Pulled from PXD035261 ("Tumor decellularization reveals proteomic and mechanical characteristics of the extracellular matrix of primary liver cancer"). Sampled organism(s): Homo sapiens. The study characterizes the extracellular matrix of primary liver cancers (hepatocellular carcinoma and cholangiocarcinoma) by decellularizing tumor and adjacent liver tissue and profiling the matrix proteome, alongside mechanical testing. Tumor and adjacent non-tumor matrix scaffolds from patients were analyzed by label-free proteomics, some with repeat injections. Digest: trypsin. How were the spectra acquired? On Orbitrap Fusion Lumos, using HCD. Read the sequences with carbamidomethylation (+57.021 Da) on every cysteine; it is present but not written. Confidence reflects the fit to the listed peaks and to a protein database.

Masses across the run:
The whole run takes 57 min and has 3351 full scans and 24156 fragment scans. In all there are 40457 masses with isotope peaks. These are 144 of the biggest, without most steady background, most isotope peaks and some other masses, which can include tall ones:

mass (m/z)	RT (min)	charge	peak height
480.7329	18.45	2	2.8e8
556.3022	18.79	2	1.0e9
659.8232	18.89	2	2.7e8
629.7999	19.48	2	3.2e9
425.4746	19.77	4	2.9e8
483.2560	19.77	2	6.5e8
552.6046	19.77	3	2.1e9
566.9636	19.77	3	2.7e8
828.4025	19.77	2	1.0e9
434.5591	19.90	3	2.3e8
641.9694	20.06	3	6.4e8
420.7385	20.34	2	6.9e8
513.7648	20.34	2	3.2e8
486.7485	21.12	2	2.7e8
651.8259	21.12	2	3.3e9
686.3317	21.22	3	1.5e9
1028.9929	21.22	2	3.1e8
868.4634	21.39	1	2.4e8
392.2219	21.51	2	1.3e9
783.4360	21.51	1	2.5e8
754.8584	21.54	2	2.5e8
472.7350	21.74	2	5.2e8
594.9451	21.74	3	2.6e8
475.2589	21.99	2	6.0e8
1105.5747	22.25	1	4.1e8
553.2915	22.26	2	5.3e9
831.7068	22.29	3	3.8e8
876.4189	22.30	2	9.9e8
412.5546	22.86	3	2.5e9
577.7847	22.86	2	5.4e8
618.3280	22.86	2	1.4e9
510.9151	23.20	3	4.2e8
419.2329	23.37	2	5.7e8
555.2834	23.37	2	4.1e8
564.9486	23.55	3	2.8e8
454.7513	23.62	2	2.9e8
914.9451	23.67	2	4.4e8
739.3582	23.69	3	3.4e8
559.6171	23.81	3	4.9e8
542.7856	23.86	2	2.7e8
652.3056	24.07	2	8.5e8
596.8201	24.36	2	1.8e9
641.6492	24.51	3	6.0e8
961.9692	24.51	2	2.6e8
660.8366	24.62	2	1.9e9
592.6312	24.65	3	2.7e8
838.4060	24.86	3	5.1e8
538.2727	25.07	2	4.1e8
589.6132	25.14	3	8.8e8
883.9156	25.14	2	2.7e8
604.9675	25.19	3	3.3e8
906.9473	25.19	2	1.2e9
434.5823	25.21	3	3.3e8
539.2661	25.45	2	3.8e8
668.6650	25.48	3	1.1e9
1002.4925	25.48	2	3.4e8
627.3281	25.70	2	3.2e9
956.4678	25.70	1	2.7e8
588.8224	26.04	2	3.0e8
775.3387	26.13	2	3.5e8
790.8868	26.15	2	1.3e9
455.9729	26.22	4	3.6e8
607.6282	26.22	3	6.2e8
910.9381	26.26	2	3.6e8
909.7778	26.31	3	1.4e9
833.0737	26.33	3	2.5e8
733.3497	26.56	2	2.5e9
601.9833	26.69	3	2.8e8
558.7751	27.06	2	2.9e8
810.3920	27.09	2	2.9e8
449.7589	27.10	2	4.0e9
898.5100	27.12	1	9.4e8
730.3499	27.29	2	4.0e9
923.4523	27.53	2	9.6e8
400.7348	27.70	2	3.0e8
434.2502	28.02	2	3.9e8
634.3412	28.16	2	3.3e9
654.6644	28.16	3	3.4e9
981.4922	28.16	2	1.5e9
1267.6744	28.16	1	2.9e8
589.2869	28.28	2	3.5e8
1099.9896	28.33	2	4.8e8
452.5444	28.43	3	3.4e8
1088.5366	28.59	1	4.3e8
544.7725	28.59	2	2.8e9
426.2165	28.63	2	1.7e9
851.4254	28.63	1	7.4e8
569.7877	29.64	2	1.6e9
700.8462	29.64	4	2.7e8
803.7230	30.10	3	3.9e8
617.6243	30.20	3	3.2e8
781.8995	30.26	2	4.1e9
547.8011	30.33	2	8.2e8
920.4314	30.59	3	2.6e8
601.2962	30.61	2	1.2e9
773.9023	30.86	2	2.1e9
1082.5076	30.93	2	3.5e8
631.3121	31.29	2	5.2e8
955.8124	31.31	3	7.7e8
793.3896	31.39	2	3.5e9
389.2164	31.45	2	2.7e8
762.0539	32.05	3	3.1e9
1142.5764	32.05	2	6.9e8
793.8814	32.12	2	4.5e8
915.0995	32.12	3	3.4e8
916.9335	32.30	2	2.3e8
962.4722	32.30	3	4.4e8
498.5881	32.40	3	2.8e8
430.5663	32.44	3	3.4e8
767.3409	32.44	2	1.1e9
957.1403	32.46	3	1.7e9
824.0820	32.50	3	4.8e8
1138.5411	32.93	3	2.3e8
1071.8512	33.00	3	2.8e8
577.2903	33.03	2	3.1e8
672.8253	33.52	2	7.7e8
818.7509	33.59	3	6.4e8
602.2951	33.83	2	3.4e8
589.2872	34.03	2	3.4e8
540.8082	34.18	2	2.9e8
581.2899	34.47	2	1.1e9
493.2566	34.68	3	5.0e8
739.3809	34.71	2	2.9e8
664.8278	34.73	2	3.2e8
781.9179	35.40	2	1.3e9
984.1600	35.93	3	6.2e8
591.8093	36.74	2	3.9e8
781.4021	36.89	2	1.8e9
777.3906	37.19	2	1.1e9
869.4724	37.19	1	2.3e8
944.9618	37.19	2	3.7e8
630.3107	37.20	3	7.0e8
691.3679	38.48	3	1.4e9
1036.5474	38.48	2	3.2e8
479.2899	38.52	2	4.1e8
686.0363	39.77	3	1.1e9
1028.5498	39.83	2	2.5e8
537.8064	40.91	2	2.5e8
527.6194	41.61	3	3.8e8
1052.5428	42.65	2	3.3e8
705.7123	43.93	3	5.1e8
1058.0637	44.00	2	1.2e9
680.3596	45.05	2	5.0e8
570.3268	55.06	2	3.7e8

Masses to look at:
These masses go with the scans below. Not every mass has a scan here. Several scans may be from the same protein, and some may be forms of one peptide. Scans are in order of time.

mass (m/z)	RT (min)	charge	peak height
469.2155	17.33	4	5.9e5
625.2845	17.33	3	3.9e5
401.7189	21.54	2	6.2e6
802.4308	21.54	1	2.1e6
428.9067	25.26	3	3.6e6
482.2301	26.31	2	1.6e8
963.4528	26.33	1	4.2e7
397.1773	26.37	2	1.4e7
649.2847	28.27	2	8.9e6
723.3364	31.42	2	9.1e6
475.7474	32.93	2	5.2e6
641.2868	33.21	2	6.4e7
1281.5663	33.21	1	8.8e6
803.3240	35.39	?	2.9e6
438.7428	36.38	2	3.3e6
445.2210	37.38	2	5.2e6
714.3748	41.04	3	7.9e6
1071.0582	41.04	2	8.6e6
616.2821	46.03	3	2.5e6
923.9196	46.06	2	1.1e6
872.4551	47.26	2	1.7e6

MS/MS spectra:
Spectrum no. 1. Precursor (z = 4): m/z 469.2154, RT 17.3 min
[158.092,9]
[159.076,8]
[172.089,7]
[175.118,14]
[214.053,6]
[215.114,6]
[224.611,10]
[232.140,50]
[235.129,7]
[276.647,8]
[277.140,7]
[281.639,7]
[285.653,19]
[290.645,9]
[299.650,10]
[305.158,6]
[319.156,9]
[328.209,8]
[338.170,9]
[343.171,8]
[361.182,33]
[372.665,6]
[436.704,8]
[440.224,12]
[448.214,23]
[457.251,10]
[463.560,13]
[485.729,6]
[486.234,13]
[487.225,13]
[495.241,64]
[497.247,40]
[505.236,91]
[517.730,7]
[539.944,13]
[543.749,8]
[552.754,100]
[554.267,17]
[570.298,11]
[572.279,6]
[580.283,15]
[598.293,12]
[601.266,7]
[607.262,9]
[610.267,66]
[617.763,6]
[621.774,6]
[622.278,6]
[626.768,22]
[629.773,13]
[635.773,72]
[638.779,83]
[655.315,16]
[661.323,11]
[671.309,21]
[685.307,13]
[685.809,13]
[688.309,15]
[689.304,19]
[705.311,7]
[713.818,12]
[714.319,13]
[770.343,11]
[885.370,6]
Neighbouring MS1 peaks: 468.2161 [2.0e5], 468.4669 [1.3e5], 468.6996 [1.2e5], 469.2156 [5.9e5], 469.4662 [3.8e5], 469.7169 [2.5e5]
What it could be: {"GPRGETGDDGRDGVGSEGR": "high, 99%"}
What each peak is:
- 158.092: y1-NH3
- 159.076: int(TG)
- 172.089: y3-H2O++
- 175.118: y1
- 215.114: y2-NH3
- 224.611: y4++
- 232.140: y2
- 290.645: b6-H2O++
- 299.650: b6++
- 319.156: b7-H2O++
- 343.171: y3-H2O
- 361.182: y3
- 440.224: int(PRGE)
- 448.214: y4
- 486.234: y10-H2O++
- 487.225: y5-H2O
- 495.241: y10++
- 497.247: b5
- 505.236: y5
- 543.749: y11-H2O++
- 552.754: y11++
- 570.298: a6
- 580.283: b6-H2O
- 598.293: b6
- 601.266: y12-H2O++
- 607.262: b12++
- 610.267: y12++
- 626.768: b13-H2O++
- 629.773: y13-H2O++
- 635.773: b13++
- 638.779: y13++
- 655.315: b7
- 661.323: y7
- 685.307: b14++
- 685.809: b14++ M+1
- 689.304: y14++
- 705.311: b15-NH3++
- 713.818: b15++
- 714.319: b15++ M+1
- 770.343: b8
- 885.370: b9

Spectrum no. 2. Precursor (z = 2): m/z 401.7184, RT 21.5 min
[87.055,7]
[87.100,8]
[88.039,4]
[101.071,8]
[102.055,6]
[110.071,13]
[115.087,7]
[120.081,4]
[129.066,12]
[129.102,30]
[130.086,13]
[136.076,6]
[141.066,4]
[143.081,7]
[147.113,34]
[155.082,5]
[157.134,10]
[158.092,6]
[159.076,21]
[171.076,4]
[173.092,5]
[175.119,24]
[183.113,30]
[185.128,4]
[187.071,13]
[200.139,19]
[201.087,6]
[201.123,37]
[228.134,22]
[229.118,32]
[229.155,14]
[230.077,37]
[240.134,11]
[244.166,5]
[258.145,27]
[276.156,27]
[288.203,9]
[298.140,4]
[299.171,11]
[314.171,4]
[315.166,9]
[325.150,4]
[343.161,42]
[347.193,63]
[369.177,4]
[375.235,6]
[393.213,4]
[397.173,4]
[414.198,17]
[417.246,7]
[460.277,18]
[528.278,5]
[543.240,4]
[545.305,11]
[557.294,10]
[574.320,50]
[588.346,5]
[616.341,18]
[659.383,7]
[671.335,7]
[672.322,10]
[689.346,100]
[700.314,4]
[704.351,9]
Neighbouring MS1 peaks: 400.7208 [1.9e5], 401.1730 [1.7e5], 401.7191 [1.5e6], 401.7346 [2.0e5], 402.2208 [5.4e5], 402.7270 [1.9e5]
What it could be: {"LDNIAEK": "high, 99%"}
What each peak is:
- 87.055: N immonium
- 88.039: D immonium
- 102.055: E immonium
- 129.102: y1-H2O
- 130.086: y1-NH3
- 147.113: y1
- 157.134: int(IA-CO)
- 173.092: int(AE-CO)
- 185.128: int(IA)
- 200.139: int(NI-CO)
- 201.087: int(AE)
- 201.123: a2
- 228.134: int(NI)
- 229.118: b2
- 230.077: int(DN)
- 258.145: y2-H2O
- 276.156: y2
- 299.171: int(NIA)
- 314.171: int(IAE)
- 315.166: a3
- 325.150: b3-H2O
- 343.161: b3
- 347.193: y3
- 414.198: int(DNIA)
- 460.277: y4
- 557.294: y5-NH3
- 574.320: y5
- 671.335: y6-H2O
- 672.322: y6-NH3
- 689.346: y6

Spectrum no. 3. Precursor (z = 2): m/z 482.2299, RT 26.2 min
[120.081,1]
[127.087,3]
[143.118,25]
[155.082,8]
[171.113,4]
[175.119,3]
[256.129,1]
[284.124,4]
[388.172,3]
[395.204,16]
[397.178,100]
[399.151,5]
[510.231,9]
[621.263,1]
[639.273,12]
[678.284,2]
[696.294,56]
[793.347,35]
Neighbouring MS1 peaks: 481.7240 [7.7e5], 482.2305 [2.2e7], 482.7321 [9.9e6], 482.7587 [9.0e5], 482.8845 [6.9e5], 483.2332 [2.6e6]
What it could be: {"GIPGEDGYR": "high, 99%"}
What each peak is:
- 127.087: int(PG-CO)
- 143.118: a2
- 155.082: int(PG)
- 171.113: b2
- 175.119: y1
- 284.124: int(PGE)
- 388.172: y7-H2O++
- 395.204: y3
- 397.178: y7++
- 399.151: int(PGED)
- 510.231: y4
- 621.263: y5-H2O
- 639.273: y5
- 678.284: y6-H2O
- 696.294: y6
- 793.347: y7

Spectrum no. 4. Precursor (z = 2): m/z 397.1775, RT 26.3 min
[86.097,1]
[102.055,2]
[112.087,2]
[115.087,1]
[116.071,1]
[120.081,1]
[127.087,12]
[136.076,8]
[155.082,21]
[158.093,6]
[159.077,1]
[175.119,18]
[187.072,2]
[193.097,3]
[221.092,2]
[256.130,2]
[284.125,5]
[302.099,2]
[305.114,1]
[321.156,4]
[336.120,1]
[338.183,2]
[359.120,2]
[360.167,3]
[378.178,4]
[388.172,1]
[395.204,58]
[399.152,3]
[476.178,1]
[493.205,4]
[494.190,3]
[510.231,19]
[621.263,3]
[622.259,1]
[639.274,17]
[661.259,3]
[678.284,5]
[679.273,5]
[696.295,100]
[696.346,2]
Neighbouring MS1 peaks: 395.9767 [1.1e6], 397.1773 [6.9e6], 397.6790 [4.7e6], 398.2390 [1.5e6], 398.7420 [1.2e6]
Against scan 3, the neutral mass is about 170.10 Da lighter. The peaks in common include scan 3's y1, y3, y4, y5 and y6.
What it could be: {"PGEDGYR": "high, 99%"}
What each peak is:
- 102.055: E immonium
- 112.087: R-NH3 immonium
- 127.087: a2
- 136.076: Y immonium
- 155.082: b2
- 158.093: y1-NH3
- 159.077: int(GE-CO)
- 175.119: y1
- 187.072: int(GE)
- 193.097: int(GY-CO)
- 221.092: int(GY)
- 256.130: a3
- 284.125: b3
- 302.099: int(GED)
- 321.156: y2-NH3
- 336.120: int(DGY)
- 338.183: y2
- 359.120: int(GEDG)
- 378.178: y3-NH3
- 388.172: p-H2O++
- 395.204: y3
- 399.152: b4
- 493.205: y4-NH3
- 510.231: y4
- 621.263: y5-H2O
- 639.274: y5
- 678.284: y6-H2O
- 679.273: y6-NH3
- 696.295: y6

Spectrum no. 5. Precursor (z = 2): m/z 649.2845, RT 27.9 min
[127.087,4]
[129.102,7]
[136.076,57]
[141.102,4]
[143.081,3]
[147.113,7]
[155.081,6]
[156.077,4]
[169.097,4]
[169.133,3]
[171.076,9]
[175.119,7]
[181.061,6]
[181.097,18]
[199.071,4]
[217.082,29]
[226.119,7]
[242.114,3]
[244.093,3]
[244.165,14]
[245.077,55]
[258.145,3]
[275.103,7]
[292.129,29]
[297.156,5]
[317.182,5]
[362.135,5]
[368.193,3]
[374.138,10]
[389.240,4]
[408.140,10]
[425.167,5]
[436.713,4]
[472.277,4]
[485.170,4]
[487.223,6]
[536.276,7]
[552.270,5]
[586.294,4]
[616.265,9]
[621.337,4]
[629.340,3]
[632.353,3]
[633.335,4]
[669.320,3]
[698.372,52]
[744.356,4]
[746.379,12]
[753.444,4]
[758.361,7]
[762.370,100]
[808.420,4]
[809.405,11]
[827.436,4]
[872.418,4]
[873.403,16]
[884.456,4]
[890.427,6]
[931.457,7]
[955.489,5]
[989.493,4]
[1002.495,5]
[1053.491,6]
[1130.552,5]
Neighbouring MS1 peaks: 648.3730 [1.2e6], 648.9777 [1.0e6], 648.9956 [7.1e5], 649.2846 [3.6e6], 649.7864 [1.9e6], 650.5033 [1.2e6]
What it could be: {"DEYQPEM(+15.99)LEK": "high, 98%"}
What each peak is:
- 129.102: y1-H2O
- 136.076: Y immonium
- 147.113: y1
- 217.082: a2
- 226.119: int(QP)
- 245.077: b2
- 258.145: y2-H2O
- 292.129: int(YQ)
- 374.138: int(PEM(+15.99))
- 389.240: y3
- 408.140: b3
- 436.713: y7-H2O++
- 472.277: y4-CH4SO
- 487.223: int(PEM(+15.99)L)
- 536.276: y4
- 616.265: int(PEM(+15.99)LE)
- 698.372: y6-CH4SO
- 744.356: y6-H2O
- 762.370: y6
- 872.418: y7-H2O
- 873.403: y7-NH3
- 890.427: y7
- 989.493: y8-CH4SO
- 1053.491: y8

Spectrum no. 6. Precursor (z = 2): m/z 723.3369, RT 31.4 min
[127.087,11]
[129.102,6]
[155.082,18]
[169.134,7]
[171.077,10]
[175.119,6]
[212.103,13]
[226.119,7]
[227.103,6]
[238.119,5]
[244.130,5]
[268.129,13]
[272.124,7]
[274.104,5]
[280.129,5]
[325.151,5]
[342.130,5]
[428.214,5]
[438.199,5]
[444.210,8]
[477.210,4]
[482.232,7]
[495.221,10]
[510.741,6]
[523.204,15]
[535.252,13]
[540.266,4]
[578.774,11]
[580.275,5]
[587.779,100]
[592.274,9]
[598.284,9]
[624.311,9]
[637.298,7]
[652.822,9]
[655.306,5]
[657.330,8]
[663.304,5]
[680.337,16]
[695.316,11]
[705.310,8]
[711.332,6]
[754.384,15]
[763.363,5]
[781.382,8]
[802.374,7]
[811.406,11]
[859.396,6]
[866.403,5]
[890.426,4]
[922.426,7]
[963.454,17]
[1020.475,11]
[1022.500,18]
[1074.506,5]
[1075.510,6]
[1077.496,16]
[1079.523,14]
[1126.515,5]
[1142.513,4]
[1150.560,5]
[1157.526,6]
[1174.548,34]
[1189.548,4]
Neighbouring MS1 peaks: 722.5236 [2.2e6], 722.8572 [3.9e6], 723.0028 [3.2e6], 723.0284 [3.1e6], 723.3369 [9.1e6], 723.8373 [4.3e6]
What it could be: {"DGVPGGPGETGKNGGF": "high, 99%"}
What each peak is:
- 127.087: int(PG-CO)
- 155.082: int(PG)
- 212.103: int(PGG)
- 244.130: a3
- 272.124: b3
- 280.129: y3
- 482.232: y10++
- 495.221: int(PGGPGE)
- 510.741: y11++
- 578.774: y13-H2O++
- 580.275: b7
- 587.779: y13++
- 637.298: b8
- 663.304: y7-NH3
- 680.337: y7
- 866.403: y9
- 963.454: y10
- 1020.475: y11
- 1077.496: y12
- 1157.526: y13-NH3
- 1174.548: y13

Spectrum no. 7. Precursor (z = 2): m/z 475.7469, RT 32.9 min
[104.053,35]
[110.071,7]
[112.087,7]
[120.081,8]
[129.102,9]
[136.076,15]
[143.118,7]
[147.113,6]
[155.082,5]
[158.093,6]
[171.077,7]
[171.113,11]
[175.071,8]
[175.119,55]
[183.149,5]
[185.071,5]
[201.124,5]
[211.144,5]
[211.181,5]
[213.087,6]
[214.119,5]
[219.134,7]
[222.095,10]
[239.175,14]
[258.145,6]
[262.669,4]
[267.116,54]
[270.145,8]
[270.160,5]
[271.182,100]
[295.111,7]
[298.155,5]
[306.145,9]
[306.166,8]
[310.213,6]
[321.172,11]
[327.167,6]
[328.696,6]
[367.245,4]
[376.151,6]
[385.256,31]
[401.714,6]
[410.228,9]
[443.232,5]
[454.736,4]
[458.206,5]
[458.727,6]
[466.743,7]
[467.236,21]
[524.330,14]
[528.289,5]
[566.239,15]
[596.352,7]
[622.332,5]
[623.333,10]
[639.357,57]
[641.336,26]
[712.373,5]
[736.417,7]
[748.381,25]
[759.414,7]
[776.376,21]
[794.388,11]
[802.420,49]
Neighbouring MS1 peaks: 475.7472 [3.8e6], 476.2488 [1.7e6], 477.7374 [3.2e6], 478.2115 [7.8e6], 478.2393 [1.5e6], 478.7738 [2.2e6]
What it could be: {"MYDRPLR": "high, 99%"}
What each peak is:
- 104.053: M immonium
- 112.087: R-NH3 immonium
- 136.076: Y immonium
- 158.093: y1-NH3
- 175.119: y1
- 183.149: int(PL-CO)
- 211.144: int(PL)
- 262.669: y4-NH3++
- 267.116: a2
- 271.182: y4++
- 295.111: b2
- 328.696: y5++
- 367.245: y3-H2O
- 385.256: y3
- 401.714: y6-NH3++
- 410.228: y6++
- 466.743: p-H2O++
- 467.236: p-NH3++
- 524.330: y4-NH3
- 566.239: b4
- 639.357: y5-NH3
- 748.381: a6
- 776.376: b6
- 802.420: y6-NH3

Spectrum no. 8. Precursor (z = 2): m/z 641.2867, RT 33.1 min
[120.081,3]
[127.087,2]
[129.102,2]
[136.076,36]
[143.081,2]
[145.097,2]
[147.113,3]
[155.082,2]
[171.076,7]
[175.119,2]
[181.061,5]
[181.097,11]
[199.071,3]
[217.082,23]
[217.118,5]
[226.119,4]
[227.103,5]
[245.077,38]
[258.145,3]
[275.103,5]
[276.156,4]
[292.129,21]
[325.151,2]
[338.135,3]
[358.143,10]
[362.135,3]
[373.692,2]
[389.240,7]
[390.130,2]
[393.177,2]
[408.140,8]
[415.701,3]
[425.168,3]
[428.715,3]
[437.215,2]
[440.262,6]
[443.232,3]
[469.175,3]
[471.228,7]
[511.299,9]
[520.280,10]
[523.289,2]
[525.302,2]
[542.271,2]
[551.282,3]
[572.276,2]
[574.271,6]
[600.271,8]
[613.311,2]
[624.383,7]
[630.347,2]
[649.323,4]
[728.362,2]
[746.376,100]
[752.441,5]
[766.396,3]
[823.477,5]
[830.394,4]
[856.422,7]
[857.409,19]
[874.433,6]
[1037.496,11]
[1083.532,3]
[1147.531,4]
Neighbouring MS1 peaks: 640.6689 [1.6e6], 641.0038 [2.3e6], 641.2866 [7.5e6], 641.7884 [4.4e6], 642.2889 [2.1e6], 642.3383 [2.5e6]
Compared with scan 5, this peptide measures about 16.00 Da lighter. Recurring here: scan 5's b2, b3, y1 and y3. Moved by the same mass: scan 5's y4 to 520.280, y6 to 746.376, y7 to 874.433, y8 to 1037.496.
What it could be: {"DEYQPEMLEK": "high, 99%"}
What each peak is:
- 129.102: y1-H2O
- 136.076: Y immonium
- 147.113: y1
- 217.082: a2
- 226.119: int(QP)
- 227.103: int(PE)
- 245.077: b2
- 258.145: y2-H2O
- 276.156: y2
- 292.129: int(YQ)
- 358.143: int(PEM)
- 373.692: y6++
- 389.240: y3
- 390.130: b3-H2O
- 408.140: b3
- 428.715: y7-H2O++
- 471.228: int(PEML)
- 520.280: y4
- 600.271: int(PEMLE)
- 649.323: y5
- 728.362: y6-H2O
- 746.376: y6
- 856.422: y7-H2O
- 857.409: y7-NH3
- 874.433: y7
- 1037.496: y8

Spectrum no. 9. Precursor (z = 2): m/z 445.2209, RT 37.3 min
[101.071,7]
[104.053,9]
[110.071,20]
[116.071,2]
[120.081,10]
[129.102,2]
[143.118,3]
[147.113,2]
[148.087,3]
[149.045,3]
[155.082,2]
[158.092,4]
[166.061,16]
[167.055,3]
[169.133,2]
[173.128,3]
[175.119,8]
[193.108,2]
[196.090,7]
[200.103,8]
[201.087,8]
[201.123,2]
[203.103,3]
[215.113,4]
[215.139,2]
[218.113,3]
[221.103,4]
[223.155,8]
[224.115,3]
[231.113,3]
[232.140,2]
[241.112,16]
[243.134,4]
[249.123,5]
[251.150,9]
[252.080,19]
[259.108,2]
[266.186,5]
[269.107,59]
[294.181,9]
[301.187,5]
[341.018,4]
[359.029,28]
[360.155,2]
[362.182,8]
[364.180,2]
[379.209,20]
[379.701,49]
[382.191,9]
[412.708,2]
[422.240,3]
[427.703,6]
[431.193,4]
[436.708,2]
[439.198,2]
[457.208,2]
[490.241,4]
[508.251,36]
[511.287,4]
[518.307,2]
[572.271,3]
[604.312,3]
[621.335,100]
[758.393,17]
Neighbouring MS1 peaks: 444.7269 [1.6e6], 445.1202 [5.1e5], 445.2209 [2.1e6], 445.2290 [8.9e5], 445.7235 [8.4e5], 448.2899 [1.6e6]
What it could be: {"MHLEFGR": "high, 99%"}
What each peak is:
- 104.053: M immonium
- 110.071: H immonium
- 120.081: F immonium
- 158.092: y1-NH3
- 175.119: y1
- 215.113: y2-NH3
- 215.139: int(LE-CO)
- 223.155: int(HL-CO)
- 232.140: y2
- 241.112: a2
- 243.134: int(LE)
- 251.150: int(HL)
- 269.107: b2
- 362.182: y3-NH3
- 364.180: b3-H2O
- 379.209: y3
- 379.701: y6++
- 382.191: b3
- 436.708: p-NH3++
- 490.241: y4-H2O
- 508.251: y4
- 604.312: y5-NH3
- 621.335: y5
- 758.393: y6

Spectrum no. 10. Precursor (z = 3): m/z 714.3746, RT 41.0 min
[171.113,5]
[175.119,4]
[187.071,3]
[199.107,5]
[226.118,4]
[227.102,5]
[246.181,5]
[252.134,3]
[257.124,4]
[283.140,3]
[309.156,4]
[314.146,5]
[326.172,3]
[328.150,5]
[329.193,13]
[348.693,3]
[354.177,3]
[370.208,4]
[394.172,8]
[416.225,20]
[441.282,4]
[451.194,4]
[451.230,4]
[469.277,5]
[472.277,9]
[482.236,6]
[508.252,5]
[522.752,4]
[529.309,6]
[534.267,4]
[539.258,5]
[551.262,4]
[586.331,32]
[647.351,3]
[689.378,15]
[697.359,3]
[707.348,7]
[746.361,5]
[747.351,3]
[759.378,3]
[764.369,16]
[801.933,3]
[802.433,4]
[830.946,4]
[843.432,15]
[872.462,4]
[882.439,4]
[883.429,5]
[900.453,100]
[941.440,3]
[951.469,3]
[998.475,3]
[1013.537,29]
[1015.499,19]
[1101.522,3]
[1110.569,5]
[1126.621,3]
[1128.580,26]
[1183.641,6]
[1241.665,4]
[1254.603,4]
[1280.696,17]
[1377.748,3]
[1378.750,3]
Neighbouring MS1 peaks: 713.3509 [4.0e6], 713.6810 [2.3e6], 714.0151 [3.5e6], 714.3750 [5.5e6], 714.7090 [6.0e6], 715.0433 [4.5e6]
What it could be: {"GAQGPAGPAGPPGLIGEQGISGPR": "high, 99%"}
What each peak is:
- 171.113: int(GL)
- 175.119: y1
- 187.071: int(GE)
- 226.118: int(GPA)
- 252.134: int(GPP)
- 257.124: b3
- 283.140: int(QGP)
- 309.156: int(GPPG)
- 314.146: b4
- 329.193: y3
- 348.693: y7-H2O++
- 354.177: int(AQGP)
- 394.172: b5-NH3
- 416.225: y4
- 451.230: int(PAGPAG)
- 482.236: b6
- 529.309: y5
- 539.258: b7
- 586.331: y6
- 689.378: y14++
- 697.359: y7-NH3
- 707.348: b9
- 746.361: b10-H2O
- 764.369: b10
- 801.933: y17++
- 802.433: y17++ M+1
- 843.432: y8
- 882.439: y9-H2O
- 883.429: y9-NH3
- 900.453: y9
- 941.440: b12-NH3
- 998.475: b13-NH3
- 1013.537: y10
- 1015.499: b13
- 1110.569: b14-H2O
- 1126.621: y11
- 1128.580: b14
- 1183.641: y12
- 1241.665: b15
- 1280.696: y13
- 1377.748: y14
- 1378.750: y14 M+1

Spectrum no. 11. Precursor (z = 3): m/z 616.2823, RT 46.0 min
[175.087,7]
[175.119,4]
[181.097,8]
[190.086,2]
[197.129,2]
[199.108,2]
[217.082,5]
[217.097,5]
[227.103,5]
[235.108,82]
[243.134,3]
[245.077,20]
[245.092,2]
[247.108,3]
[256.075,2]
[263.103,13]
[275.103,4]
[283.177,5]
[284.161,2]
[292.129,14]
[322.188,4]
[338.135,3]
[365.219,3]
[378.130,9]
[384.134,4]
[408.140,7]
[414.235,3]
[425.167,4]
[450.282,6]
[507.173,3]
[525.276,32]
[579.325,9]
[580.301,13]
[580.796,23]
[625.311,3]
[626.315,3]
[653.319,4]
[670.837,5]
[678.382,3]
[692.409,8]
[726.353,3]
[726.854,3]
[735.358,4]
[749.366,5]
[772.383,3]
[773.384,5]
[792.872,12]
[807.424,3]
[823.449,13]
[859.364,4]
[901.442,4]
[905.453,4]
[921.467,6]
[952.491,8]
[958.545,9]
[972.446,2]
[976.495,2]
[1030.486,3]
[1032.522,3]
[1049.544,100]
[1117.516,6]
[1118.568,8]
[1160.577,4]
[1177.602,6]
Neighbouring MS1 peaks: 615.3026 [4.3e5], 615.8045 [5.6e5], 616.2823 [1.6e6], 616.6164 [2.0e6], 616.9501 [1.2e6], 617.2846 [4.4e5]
What it could be: {"DFDEYQPEMLEKFR": "high, 99%"}
What each peak is:
- 175.119: y1
- 199.108: int(PE-CO)
- 217.082: int(DE-CO)
- 227.103: int(PE)
- 235.108: a2
- 243.134: int(LE)
- 245.077: int(DE)
- 245.092: b2-H2O
- 263.103: b2
- 292.129: int(YQ)
- 322.188: y2
- 378.130: b3
- 408.140: int(DEY)
- 450.282: y3
- 507.173: b4
- 525.276: y8++
- 579.325: y4
- 580.301: y9-H2O++
- 580.796: y9-NH3++
- 670.837: y10++
- 692.409: y5
- 726.353: y11-H2O++
- 726.854: y11-H2O++ M+1
- 735.358: y11++
- 792.872: y12++
- 823.449: y6
- 952.491: y7
- 1032.522: y8-NH3
- 1049.544: y8
- 1160.577: y9-NH3
- 1177.602: y9

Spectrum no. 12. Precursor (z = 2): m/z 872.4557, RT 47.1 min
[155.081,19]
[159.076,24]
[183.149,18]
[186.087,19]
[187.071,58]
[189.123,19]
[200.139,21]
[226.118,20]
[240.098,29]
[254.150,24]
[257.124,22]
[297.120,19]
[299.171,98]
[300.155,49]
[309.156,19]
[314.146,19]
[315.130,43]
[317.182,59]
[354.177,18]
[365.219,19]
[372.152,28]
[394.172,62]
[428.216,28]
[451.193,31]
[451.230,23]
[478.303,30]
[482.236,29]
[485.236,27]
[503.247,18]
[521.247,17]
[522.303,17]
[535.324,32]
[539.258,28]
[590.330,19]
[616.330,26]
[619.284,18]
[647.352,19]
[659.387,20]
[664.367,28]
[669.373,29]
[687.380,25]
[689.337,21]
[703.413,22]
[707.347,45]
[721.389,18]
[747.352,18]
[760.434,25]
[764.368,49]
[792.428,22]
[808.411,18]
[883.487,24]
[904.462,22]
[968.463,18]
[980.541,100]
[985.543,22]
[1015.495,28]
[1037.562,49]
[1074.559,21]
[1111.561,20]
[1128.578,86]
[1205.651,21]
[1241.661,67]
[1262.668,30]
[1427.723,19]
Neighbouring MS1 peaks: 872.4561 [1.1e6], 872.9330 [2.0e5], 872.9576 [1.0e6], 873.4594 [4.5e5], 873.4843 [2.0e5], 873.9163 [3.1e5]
Against scan 10, this peptide measures about 397.21 Da lighter. The peaks in common include scan 10's b4, b6, b7, b9, b10, b13, b14 and b15. Shifted by that mass: scan 10's y6 to 189.123 (y2 here), y9 to 503.247 (y5 here), y10 to 616.330 (y6 here), y13 to 883.487 (y9 here), y14 to 980.541 (y10 here).
What it could be: {"GAQGPAGPAGPPGLIGEQGI": "high, 99%"}
What each peak is:
- 155.081: int(GP)
- 159.076: int(GE-CO)
- 186.087: int(QG)
- 187.071: int(GE)
- 189.123: y2
- 226.118: int(GPA)
- 240.098: b3-NH3
- 257.124: b3
- 297.120: b4-NH3
- 299.171: y3-H2O
- 300.155: y3-NH3
- 309.156: int(GPPG)
- 314.146: b4
- 315.130: int(GEQ)
- 317.182: y3
- 354.177: int(AQGP)
- 365.219: int(PPGL)
- 372.152: int(GEQG)
- 394.172: b5-NH3
- 428.216: y4-H2O
- 451.230: int(PAGPAG)
- 478.303: int(PPGLI)
- 482.236: b6
- 485.236: y5-H2O
- 503.247: y5
- 521.247: b7-H2O
- 535.324: int(PPGLIG)
- 539.258: b7
- 616.330: y6
- 619.284: b8-NH3
- 689.337: b9-H2O
- 707.347: b9
- 764.368: b10
- 883.487: y9
- 980.541: y10
- 1015.495: b13
- 1037.562: y11
- 1111.561: b14-NH3
- 1128.578: b14
- 1205.651: y13
- 1241.661: b15
- 1262.668: y14
- 1427.723: b17

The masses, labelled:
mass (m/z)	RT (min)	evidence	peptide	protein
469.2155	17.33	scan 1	GPRGETGDDGRDGVGSEGR	COL6A3
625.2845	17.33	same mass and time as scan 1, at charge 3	GPRGETGDDGRDGVGSEGR	COL6A3
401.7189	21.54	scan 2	LDNIAEK	COL6A3
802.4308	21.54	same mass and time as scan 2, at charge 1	LDNIAEK	COL6A3
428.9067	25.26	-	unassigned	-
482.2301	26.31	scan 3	GIPGEDGYR	COL6A3
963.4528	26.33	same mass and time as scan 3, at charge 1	GIPGEDGYR	COL6A3
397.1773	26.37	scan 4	PGEDGYR	COL6A3
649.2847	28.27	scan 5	DEYQPEM(+15.99)LEK	COL6A3
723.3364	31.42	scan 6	DGVPGGPGETGKNGGF	COL6A3
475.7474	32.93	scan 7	MYDRPLR	COL6A3
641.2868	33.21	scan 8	DEYQPEMLEK	COL6A3
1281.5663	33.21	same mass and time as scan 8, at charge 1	DEYQPEMLEK	COL6A3
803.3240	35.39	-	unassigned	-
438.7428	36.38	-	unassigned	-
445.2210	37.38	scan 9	MHLEFGR	COL6A3
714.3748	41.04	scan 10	GAQGPAGPAGPPGLIGEQGISGPR	COL6A3
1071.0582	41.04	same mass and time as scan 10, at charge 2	GAQGPAGPAGPPGLIGEQGISGPR	COL6A3
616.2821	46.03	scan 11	DFDEYQPEMLEKFR	COL6A3
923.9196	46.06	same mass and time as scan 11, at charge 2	DFDEYQPEMLEKFR	COL6A3
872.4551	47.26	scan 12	GAQGPAGPAGPPGLIGEQGI	COL6A3

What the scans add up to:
- Scans 1, 2, 3, 4, 5, 6, 7, 8, 9, 10, 11 and 12: 11 peptides of Collagen alpha-3(VI) chain (COL6A3, P12111). These scans cover residues 1902-1915, 1992-1998, 2001-2007, 2021-2027, 2053-2061, 2185-2200, 2228-2251 and 2288-2306 of its 3177 residues.